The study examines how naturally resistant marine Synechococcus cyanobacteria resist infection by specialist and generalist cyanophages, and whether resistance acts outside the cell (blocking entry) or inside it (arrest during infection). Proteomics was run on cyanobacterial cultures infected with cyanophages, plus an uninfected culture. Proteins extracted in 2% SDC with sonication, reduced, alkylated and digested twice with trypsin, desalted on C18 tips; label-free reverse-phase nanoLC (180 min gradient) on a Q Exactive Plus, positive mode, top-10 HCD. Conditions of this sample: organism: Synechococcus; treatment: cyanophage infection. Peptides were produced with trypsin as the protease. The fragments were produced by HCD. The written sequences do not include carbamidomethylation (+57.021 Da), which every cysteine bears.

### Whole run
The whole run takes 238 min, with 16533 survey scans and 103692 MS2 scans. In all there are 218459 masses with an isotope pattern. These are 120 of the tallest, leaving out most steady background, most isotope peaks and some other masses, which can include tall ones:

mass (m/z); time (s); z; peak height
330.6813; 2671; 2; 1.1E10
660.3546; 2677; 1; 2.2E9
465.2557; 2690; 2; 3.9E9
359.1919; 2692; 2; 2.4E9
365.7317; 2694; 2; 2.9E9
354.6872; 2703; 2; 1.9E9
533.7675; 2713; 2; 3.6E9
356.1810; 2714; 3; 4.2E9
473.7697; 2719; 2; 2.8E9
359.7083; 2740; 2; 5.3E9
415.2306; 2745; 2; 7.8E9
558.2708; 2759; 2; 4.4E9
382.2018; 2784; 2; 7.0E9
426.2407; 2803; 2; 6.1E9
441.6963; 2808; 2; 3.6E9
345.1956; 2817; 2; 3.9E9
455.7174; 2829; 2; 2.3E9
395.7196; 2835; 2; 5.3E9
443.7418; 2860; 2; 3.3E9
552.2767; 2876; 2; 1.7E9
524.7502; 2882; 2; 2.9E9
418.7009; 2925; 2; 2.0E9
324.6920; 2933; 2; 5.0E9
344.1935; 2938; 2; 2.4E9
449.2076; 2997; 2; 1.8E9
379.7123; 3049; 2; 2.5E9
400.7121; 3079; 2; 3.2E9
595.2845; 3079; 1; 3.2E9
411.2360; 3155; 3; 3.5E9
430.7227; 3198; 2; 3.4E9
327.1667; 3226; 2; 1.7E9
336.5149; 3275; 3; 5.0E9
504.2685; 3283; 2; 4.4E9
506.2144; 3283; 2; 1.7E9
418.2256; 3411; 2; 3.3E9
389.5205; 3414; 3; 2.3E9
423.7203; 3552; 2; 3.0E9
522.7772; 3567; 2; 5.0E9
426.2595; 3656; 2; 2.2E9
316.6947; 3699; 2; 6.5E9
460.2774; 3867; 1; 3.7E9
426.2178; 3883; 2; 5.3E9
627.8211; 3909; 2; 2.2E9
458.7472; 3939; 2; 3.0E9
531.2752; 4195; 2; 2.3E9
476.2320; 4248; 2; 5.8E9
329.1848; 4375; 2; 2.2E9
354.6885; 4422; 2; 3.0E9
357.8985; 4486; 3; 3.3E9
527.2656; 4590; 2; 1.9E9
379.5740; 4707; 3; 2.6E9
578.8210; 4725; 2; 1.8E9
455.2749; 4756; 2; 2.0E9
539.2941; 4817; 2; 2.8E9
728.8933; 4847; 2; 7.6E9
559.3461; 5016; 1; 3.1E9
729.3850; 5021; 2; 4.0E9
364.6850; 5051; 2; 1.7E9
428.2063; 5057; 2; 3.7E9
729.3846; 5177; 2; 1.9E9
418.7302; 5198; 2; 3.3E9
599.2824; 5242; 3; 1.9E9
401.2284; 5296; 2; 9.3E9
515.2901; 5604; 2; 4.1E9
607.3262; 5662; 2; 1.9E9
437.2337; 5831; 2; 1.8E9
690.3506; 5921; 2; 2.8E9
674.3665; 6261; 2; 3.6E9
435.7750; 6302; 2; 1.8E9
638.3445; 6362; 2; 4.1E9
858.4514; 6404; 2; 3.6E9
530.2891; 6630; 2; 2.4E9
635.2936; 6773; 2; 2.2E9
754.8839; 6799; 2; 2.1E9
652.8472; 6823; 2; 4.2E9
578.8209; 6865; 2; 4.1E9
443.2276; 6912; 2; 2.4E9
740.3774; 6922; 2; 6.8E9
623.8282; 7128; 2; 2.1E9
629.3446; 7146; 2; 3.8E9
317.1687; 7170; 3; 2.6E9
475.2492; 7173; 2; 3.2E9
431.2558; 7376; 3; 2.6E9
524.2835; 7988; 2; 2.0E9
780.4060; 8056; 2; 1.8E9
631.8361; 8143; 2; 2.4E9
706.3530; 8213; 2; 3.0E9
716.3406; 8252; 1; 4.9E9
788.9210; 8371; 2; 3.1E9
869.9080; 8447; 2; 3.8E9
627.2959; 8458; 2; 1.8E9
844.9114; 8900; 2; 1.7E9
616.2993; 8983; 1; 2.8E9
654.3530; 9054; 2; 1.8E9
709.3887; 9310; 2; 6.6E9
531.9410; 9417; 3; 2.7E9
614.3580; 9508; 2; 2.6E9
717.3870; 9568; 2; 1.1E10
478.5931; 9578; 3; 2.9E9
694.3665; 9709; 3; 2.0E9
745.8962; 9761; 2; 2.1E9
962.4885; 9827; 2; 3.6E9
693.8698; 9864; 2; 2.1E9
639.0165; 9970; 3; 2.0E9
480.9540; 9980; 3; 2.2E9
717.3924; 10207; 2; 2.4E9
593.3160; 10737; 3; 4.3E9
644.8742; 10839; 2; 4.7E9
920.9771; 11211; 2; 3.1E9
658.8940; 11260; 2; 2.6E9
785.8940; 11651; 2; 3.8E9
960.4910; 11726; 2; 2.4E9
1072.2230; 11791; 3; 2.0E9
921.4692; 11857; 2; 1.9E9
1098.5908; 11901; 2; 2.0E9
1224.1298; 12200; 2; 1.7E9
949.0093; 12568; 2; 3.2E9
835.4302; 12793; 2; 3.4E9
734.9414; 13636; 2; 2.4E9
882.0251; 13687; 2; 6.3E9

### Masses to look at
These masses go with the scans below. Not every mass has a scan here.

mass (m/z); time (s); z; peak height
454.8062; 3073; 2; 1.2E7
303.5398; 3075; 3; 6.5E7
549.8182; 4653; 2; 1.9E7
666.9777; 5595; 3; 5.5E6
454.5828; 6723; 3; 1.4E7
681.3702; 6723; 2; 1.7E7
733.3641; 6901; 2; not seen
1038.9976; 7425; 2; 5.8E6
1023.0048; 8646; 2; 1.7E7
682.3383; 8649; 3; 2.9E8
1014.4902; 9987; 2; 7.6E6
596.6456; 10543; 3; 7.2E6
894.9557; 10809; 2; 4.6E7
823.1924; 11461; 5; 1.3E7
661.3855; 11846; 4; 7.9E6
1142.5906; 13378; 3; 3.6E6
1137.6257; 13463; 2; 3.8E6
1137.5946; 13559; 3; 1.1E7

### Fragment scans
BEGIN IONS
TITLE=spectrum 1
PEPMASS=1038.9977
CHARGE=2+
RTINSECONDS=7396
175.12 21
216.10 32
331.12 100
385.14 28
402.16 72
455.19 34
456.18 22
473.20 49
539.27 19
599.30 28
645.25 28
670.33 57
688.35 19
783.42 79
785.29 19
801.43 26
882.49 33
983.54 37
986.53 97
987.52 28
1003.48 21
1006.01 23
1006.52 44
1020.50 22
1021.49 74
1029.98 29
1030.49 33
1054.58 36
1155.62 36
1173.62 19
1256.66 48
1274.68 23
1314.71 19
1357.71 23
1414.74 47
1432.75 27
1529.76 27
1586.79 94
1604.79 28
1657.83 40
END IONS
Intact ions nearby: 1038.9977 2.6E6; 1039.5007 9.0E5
Leading candidate: TNDAAGDGTTTATVLAHAM[Dioxidation]VK
Reliability: 40%
Annotated peaks:
  216.10 b2
  331.12 b3
  385.14 b4-NH3
  402.16 b4
  455.19 b5-H2O
  456.18 b5-NH3
  473.20 b5
  645.25 b7
  688.35 y6
  801.43 y7
  983.54 y9-H2O
  1030.49 prec-NH3(2+)
  1054.58 y10-H2O
  1155.62 y11-H2O
  1173.62 y11
  1256.66 y12-H2O
  1274.68 y12
  1357.71 y13-H2O
  1414.74 y14-H2O
  1432.75 y14
  1529.76 y15-H2O
  1586.79 y16-H2O
  1604.79 y16
  1657.83 y17-H2O

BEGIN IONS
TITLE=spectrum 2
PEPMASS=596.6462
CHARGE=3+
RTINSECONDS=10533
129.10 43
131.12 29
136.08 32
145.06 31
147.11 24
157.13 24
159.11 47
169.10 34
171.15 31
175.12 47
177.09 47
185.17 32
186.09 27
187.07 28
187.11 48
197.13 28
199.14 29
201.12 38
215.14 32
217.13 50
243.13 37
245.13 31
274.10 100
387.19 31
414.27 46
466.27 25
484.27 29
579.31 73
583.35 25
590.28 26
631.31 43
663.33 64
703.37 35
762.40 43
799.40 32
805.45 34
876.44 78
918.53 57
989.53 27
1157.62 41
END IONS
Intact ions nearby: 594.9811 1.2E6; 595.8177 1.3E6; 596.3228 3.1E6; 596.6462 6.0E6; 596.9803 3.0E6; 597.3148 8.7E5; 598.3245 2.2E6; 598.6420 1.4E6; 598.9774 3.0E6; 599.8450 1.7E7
Leading candidate: SGELPFPAINVNDSVTK
Reliability: 99%
Annotated peaks:
  129.10 y1-H2O
  145.06 b2
  147.11 y1
  387.19 b4
  579.31 y11(2+)
  631.31 b6
  663.33 y6
  762.40 y7
  799.40 b8
  876.44 y8
  989.53 y9
  1157.62 y11

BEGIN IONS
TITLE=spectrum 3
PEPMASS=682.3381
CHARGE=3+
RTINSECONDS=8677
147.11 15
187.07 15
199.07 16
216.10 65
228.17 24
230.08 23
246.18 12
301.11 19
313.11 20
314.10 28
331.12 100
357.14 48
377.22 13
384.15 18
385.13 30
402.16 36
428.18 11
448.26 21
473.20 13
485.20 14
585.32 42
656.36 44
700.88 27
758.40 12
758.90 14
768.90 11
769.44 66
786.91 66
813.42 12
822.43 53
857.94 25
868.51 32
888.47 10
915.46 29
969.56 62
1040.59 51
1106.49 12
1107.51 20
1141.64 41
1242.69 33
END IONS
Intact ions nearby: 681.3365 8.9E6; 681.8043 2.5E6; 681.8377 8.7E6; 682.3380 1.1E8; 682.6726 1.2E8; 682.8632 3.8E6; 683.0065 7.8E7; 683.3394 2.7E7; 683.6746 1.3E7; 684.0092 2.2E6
Leading candidate: TNDAAGDGTTTATVLAHAMVK
Reliability: 99%
Annotated peaks:
  147.11 y1
  187.07 int(DA)
  199.07 b2-NH3
  216.10 b2
  228.17 y2-H2O
  230.08 int(ND)
  246.18 y2
  301.11 int(NDA)
  313.11 b3-H2O
  314.10 b3-NH3
  331.12 b3
  377.22 y3
  384.15 b4-H2O
  385.13 b4-NH3
  402.16 b4
  448.26 y4
  473.20 b5
  585.32 y5
  656.36 y6
  700.88 y14(2+)
  758.40 y15(2+)
  758.90 y15(2+)+i
  769.44 y7
  786.91 y16(2+)
  813.42 y17-H2O(2+)
  822.43 y17(2+)
  857.94 y18(2+)
  868.51 y8
  915.46 y19(2+)
  969.56 y9
  1040.59 y10
  1141.64 y11
  1242.69 y12

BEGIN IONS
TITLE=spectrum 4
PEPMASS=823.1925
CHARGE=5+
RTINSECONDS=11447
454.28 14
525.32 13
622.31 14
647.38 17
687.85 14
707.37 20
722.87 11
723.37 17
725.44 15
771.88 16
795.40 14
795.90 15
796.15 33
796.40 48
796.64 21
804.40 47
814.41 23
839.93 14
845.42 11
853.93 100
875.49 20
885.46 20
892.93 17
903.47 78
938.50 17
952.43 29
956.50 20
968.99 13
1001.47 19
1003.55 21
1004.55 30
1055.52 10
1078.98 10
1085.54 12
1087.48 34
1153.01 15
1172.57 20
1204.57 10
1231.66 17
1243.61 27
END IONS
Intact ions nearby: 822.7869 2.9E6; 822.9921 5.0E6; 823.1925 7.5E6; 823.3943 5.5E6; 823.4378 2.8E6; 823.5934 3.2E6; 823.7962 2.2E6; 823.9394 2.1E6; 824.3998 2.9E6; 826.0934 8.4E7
Leading candidate: FNKPGATLVDHYTYVVMGDGCNQEGIASEACSLAGHLK at M+2
Reliability: 90%
Annotated peaks:
  454.28 y4
  525.32 y5
  622.31 y12(2+)
  707.37 y14(2+)
  722.87 b13(2+)
  723.37 b13(2+)+i
  725.44 y7
  771.88 y15(2+)
  795.40 b14-H2O(2+)
  795.90 b14-H2O(2+)+i
  804.40 b14(2+)
  845.42 b15-NH3(2+)
  853.93 b15(2+)
  885.46 y8
  892.93 y17(2+)
  903.47 b16(2+)
  938.50 y9-H2O
  956.50 y9
  968.99 b17(2+)
  1001.47 y19(2+)
  1078.98 y21-NH3(2+)
  1085.54 y10
  1087.48 y21(2+)
  1153.01 y22(2+)
  1172.57 y11
  1243.61 y12

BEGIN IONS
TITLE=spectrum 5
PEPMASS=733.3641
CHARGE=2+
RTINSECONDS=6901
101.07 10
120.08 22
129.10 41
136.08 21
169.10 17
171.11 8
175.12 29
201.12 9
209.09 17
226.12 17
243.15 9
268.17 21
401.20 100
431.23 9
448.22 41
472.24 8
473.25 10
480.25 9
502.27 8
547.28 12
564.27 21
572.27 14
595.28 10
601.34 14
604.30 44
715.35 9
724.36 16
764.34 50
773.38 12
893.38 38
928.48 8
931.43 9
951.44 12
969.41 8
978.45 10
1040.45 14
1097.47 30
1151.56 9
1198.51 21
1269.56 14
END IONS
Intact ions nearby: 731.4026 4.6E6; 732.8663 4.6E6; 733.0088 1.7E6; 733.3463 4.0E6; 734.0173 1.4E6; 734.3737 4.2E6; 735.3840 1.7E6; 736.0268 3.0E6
Leading candidate: QSVTVEQVN[Deamidated]DAFK
Reliability: 60%
Annotated peaks:
  101.07 a1
  120.08 imm F
  129.10 y1-H2O
  480.25 y4
  595.28 y5
  724.36 prec-H2O(2+)
  951.44 y8
  1151.56 y10

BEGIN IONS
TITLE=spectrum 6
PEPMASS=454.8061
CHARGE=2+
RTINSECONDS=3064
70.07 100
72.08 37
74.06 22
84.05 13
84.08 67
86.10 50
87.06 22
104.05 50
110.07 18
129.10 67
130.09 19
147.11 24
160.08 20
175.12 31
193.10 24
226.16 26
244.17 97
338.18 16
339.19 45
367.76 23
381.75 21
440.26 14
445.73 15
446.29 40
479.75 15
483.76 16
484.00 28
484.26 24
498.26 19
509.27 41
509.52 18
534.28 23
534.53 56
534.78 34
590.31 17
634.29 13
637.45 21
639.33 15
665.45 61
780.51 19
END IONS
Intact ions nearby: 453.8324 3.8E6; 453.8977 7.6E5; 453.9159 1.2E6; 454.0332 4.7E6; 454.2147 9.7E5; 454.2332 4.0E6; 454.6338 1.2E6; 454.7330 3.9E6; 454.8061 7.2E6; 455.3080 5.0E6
Leading candidate: KLRPGLPK
Reliability: 90%
Annotated peaks:
  70.07 imm P
  84.08 imm K-NH3
  86.10 imm L/I
  129.10 y1-H2O
  130.09 y1-NH3
  147.11 y1
  226.16 y2-H2O
  244.17 y2
  381.75 b7(2+)
  446.29 prec-NH3(2+)
  637.45 a6
  665.45 b6
  780.51 y7

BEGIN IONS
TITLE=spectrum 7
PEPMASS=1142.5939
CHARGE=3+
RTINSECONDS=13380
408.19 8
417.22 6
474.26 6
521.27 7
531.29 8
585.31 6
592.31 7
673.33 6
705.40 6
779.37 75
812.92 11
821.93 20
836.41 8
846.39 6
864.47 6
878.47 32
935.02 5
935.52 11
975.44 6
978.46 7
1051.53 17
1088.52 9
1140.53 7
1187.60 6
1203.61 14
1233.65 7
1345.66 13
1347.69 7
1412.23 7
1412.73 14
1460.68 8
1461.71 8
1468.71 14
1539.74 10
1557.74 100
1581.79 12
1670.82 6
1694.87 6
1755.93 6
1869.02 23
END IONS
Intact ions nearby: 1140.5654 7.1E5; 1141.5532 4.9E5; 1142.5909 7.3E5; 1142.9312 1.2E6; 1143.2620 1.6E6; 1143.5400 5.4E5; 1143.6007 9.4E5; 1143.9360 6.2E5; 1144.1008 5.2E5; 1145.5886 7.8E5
Leading candidate: VGLM[Oxidation]SVEDISRPLTQLLPN[Deamidated]GTVLEAEDTSPAR
Reliability: 90%
Annotated peaks:
  417.22 b4
  531.29 y5
  585.31 b6-H2O
  779.37 y15(2+)
  812.92 b15-H2O(2+)
  821.93 b15(2+)
  846.39 y8
  878.47 b16(2+)
  935.02 b17(2+)
  935.52 b17(2+)+i
  975.44 y9
  1088.52 y10
  1187.60 y11
  1203.61 b11
  1233.65 y23(2+)
  1345.66 y13
  1347.69 y25(2+)
  1412.23 y26(2+)
  1412.73 y26(2+)+i
  1460.68 y14
  1539.74 y15-H2O
  1557.74 y15
  1581.79 b30-H2O(2+)
  1670.82 y16
  1755.93 b16
  1869.02 b17

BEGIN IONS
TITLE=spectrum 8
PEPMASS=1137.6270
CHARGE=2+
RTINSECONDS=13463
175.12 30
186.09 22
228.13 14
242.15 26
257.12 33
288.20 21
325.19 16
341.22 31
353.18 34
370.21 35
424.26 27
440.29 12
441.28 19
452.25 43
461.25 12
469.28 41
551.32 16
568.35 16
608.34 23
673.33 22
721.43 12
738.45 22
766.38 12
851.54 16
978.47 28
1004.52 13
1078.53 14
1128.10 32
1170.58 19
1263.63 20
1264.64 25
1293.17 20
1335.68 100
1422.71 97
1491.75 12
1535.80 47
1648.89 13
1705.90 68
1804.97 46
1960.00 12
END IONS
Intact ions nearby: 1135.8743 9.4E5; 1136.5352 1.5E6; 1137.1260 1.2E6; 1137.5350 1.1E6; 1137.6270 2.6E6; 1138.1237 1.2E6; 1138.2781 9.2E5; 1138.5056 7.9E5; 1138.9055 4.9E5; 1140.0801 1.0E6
Leading candidate: QGALVVGLLSPYANEELTASLK at M+1
Reliability: 90%
Annotated peaks:
  186.09 b2
  242.15 int(GAL)
  257.12 b3
  341.22 int(GALV)
  353.18 b4-NH3
  370.21 b4
  441.28 a5
  452.25 b5-NH3
  469.28 b5
  551.32 b6-NH3
  568.35 b6
  608.34 b7-NH3
  721.43 b8-NH3
  738.45 b8
  851.54 b9
  1004.52 y9
  1335.68 y12
  1422.71 y13
  1535.80 y14
  1648.89 y15
  1705.90 y16
  1804.97 y17

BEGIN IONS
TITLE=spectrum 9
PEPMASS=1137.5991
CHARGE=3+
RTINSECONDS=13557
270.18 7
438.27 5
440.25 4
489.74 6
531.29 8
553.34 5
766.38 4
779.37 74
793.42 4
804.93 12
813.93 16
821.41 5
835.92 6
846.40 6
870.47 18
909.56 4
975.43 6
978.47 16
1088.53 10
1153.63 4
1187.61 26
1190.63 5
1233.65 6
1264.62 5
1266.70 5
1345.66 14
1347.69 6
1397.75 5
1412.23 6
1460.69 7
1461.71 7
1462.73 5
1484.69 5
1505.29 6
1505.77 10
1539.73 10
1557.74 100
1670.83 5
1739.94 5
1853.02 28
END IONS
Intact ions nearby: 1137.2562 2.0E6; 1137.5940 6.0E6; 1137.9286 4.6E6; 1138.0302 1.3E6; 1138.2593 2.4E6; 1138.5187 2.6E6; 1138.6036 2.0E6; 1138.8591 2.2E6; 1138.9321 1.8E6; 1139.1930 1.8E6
Leading candidate: VGLMSVEDISRPLTQLLPN[Deamidated]GTVLEAEDTSPAR at M+1
Reliability: 90%
Annotated peaks:
  270.18 b3
  440.25 int(PLTQ)
  531.29 y5
  779.37 y15(2+)
  804.93 b15-H2O(2+)
  813.93 b15(2+)
  835.92 y16(2+)
  846.40 y8
  870.47 b16(2+)
  975.43 y9
  1088.53 y10
  1187.61 b11
  1233.65 y23(2+)
  1345.66 y13
  1347.69 y25(2+)
  1397.75 b13
  1412.23 y26(2+)
  1460.69 y14
  1505.29 y28(2+)
  1539.73 y15-H2O
  1557.74 y15
  1670.83 y16
  1739.94 b16
  1853.02 b17

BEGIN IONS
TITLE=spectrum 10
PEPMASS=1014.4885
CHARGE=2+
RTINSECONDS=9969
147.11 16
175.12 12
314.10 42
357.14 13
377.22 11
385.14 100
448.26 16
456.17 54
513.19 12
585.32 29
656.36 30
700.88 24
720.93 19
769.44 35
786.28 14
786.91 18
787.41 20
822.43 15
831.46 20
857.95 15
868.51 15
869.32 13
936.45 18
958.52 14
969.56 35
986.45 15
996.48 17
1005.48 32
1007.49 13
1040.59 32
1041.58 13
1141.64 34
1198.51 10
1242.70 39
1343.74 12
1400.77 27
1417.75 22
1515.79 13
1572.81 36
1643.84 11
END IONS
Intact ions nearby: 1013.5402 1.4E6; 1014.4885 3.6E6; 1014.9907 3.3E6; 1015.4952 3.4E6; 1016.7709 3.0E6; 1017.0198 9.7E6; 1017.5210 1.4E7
Against scan 3, the neutral mass is about 17.03 Da lighter. The peaks in common include scan 3's y9, y10, y11, y12, y14(2+), y16(2+), y17(2+) and y18(2+). Shifted by that mass: scan 3's b3 to 314.10, b4 to 385.14, b5 to 456.17.
Leading candidate: TN[Ammonia-loss]DAAGDGTTTATVLAHAMVK
Reliability: 70%
Annotated peaks:
  147.11 y1
  314.10 b3
  377.22 y3
  385.14 b4
  448.26 y4
  456.17 b5
  513.19 b6
  585.32 y5
  656.36 y6
  700.88 y14(2+)
  769.44 y7
  786.91 y16(2+)
  787.41 y16(2+)+i
  822.43 y17(2+)
  857.95 y18(2+)
  868.51 y8
  969.56 y9
  1005.48 prec-H2O(2+)
  1040.59 y10
  1141.64 y11
  1242.70 y12
  1343.74 y13
  1400.77 y14
  1515.79 y15
  1572.81 y16
  1643.84 y17

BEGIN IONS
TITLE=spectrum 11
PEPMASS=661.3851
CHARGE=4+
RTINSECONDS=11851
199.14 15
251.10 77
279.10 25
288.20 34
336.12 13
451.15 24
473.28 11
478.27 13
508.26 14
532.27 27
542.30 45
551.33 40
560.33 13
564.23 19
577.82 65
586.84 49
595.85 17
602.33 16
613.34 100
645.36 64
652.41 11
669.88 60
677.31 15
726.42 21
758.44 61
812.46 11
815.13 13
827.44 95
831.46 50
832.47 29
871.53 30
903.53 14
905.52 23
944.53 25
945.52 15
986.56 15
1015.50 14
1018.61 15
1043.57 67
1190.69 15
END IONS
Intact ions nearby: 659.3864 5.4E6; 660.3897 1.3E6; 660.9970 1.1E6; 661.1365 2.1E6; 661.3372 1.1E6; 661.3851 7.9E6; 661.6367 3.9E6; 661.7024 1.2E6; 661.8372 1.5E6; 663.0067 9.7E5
Leading candidate: VVIAGHSLGALTALLAAGAKPQEGIGAR at M+1
Reliability: 90%
Annotated peaks:
  199.14 b2
  478.27 y9(2+)
  542.30 y11(2+)
  551.33 b12-H2O(2+)
  560.33 b12(2+)
  577.82 y12(2+)
  586.84 b13-H2O(2+)
  595.85 b13(2+)
  602.33 y6
  613.34 y13(2+)
  669.88 y14(2+)
  726.42 y15(2+)
  812.46 y17(2+)
  815.13 y26(3+)
  827.44 y8
  905.52 b10
  1018.61 b11
  1190.69 b13

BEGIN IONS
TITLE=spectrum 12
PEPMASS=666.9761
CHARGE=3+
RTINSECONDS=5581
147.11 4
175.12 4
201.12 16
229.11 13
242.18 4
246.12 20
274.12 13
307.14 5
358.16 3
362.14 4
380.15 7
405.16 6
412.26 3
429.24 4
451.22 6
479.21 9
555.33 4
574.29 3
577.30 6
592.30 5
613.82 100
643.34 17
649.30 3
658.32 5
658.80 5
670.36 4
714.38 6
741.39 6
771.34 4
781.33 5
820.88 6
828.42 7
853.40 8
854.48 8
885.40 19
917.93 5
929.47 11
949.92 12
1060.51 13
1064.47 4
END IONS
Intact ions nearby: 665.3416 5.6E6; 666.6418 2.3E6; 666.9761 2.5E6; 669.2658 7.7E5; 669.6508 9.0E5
Leading candidate: VEEVLRGDTAM[Oxidation]NCSLCK at M+1
Reliability: 90%
Annotated peaks:
  307.14 y2
  358.16 b3
  781.33 y6
  820.88 y14(2+)
  853.40 y15-CH4SO(2+)
  885.40 y15(2+)
  917.93 y16-CH4SO(2+)
  949.92 y16(2+)

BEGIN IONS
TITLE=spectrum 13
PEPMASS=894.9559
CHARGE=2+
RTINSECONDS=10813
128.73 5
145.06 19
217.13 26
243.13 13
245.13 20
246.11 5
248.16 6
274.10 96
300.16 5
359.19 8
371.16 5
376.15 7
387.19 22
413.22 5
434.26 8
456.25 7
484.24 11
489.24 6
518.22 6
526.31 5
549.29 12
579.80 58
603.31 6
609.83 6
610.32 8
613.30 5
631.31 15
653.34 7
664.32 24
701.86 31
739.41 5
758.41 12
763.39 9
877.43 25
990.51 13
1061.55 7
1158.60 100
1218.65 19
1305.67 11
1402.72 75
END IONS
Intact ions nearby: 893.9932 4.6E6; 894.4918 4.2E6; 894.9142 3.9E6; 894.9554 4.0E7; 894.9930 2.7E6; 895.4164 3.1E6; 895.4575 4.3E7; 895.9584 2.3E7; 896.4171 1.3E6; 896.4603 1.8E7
Compared with scan 2, the neutral mass is about 0.98 Da heavier. Shared peaks include scan 2's b2, b4 and b6. Shifted by that mass: scan 2's y6 to 664.32, y7 to 763.39, y8 to 877.43, y9 to 990.51, y11 to 1158.60.
Leading candidate: SGELPFPAINVN[Deamidated]DSVTK
Reliability: 99%
Annotated peaks:
  145.06 b2
  217.13 int(PF-CO)
  243.13 int(EL)
  245.13 int(PF)
  246.11 a3
  248.16 y2
  274.10 b3
  300.16 int(GEL)
  359.19 a4
  387.19 b4
  413.22 int(PFPA)
  434.26 y4
  456.25 a5
  484.24 b5
  526.31 int(PFPAI)
  549.29 y5
  579.80 y11(2+)
  603.31 a6
  610.32 int(PAINVN[Deamidated])
  613.30 b6-H2O
  631.31 b6
  653.34 y12(2+)
  664.32 y6
  701.86 y13(2+)
  758.41 y14(2+)
  763.39 y7
  877.43 y8
  990.51 y9
  1061.55 y10
  1158.60 y11
  1305.67 y12
  1402.72 y13

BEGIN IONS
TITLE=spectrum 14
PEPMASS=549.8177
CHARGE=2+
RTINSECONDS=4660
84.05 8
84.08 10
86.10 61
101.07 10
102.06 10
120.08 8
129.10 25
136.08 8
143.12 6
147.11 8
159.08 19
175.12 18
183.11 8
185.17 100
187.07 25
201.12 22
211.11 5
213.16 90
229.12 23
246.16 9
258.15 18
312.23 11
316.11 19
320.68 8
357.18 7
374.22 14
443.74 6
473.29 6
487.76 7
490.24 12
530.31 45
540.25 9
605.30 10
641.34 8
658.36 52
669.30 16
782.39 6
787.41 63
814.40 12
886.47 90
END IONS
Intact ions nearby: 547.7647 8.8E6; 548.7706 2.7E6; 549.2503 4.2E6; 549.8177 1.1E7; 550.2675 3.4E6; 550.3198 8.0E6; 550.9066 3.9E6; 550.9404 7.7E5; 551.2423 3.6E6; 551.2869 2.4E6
Leading candidate: LVVEQGVQAR
Reliability: 99%
Annotated peaks:
  84.05 imm E-H2O
  86.10 imm L/I
  101.07 imm Q
  102.06 imm E
  175.12 y1
  185.17 a2
  201.12 int(VE-CO)
  211.11 int(VE-H2O)
  213.16 b2
  229.12 int(VE)
  246.16 y2
  312.23 b3
  357.18 int(VEQ)
  374.22 y3
  443.74 y8(2+)
  473.29 y4
  530.31 y5
  641.34 y6-NH3
  658.36 y6
  787.41 y7
  886.47 y8

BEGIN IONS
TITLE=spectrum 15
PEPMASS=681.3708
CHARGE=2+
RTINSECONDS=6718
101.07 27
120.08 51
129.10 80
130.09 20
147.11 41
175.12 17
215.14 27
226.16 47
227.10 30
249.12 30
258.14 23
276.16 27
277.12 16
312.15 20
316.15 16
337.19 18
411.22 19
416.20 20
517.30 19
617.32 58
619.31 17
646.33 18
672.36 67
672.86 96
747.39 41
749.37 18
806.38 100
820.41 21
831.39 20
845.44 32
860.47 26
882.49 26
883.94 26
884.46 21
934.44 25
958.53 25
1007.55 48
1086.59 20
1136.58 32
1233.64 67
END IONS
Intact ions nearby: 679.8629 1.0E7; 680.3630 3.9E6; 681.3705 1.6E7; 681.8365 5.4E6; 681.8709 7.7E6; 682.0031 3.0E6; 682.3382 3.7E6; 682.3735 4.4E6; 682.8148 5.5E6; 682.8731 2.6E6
Leading candidate: KPEFITEIQEK
Reliability: 99%
Annotated peaks:
  101.07 imm Q
  120.08 imm F
  129.10 y1-H2O
  130.09 y1-NH3
  147.11 y1
  215.14 int(IT)
  226.16 b2
  227.10 int(PE)
  249.12 int(EF-CO)
  258.14 y2-H2O
  276.16 y2
  277.12 int(EF)
  337.19 b3-H2O
  517.30 y4
  617.32 y10(2+)
  672.36 prec-H2O(2+)
  672.86 prec-NH3(2+)
  747.39 y6
  845.44 b7
  860.47 y7
  958.53 b8
  1007.55 y8
  1086.59 b9
  1136.58 y9
  1233.64 y10

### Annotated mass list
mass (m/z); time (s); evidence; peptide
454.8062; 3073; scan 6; KLRPGLPK
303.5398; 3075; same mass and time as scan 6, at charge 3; KLRPGLPK
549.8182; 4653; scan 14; LVVEQGVQAR
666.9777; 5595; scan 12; VEEVLRGDTAM[Oxidation]NCSLCK at M+1
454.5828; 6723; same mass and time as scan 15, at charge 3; KPEFITEIQEK
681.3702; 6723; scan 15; KPEFITEIQEK
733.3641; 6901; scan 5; QSVTVEQVN[Deamidated]DAFK (uncertain)
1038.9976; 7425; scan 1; TNDAAGDGTTTATVLAHAM[Dioxidation]VK (only a guess)
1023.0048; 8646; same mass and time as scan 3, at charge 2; TNDAAGDGTTTATVLAHAMVK
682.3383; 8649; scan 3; TNDAAGDGTTTATVLAHAMVK
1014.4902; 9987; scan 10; TN[Ammonia-loss]DAAGDGTTTATVLAHAMVK (uncertain)
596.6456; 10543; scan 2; SGELPFPAINVNDSVTK
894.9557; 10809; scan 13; SGELPFPAINVN[Deamidated]DSVTK
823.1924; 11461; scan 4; FNKPGATLVDHYTYVVMGDGCNQEGIASEACSLAGHLK at M+2
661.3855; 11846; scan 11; VVIAGHSLGALTALLAAGAKPQEGIGAR at M+1
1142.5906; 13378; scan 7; VGLM[Oxidation]SVEDISRPLTQLLPN[Deamidated]GTVLEAEDTSPAR
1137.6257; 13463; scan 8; QGALVVGLLSPYANEELTASLK at M+1
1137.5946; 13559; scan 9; VGLMSVEDISRPLTQLLPN[Deamidated]GTVLEAEDTSPAR at M+1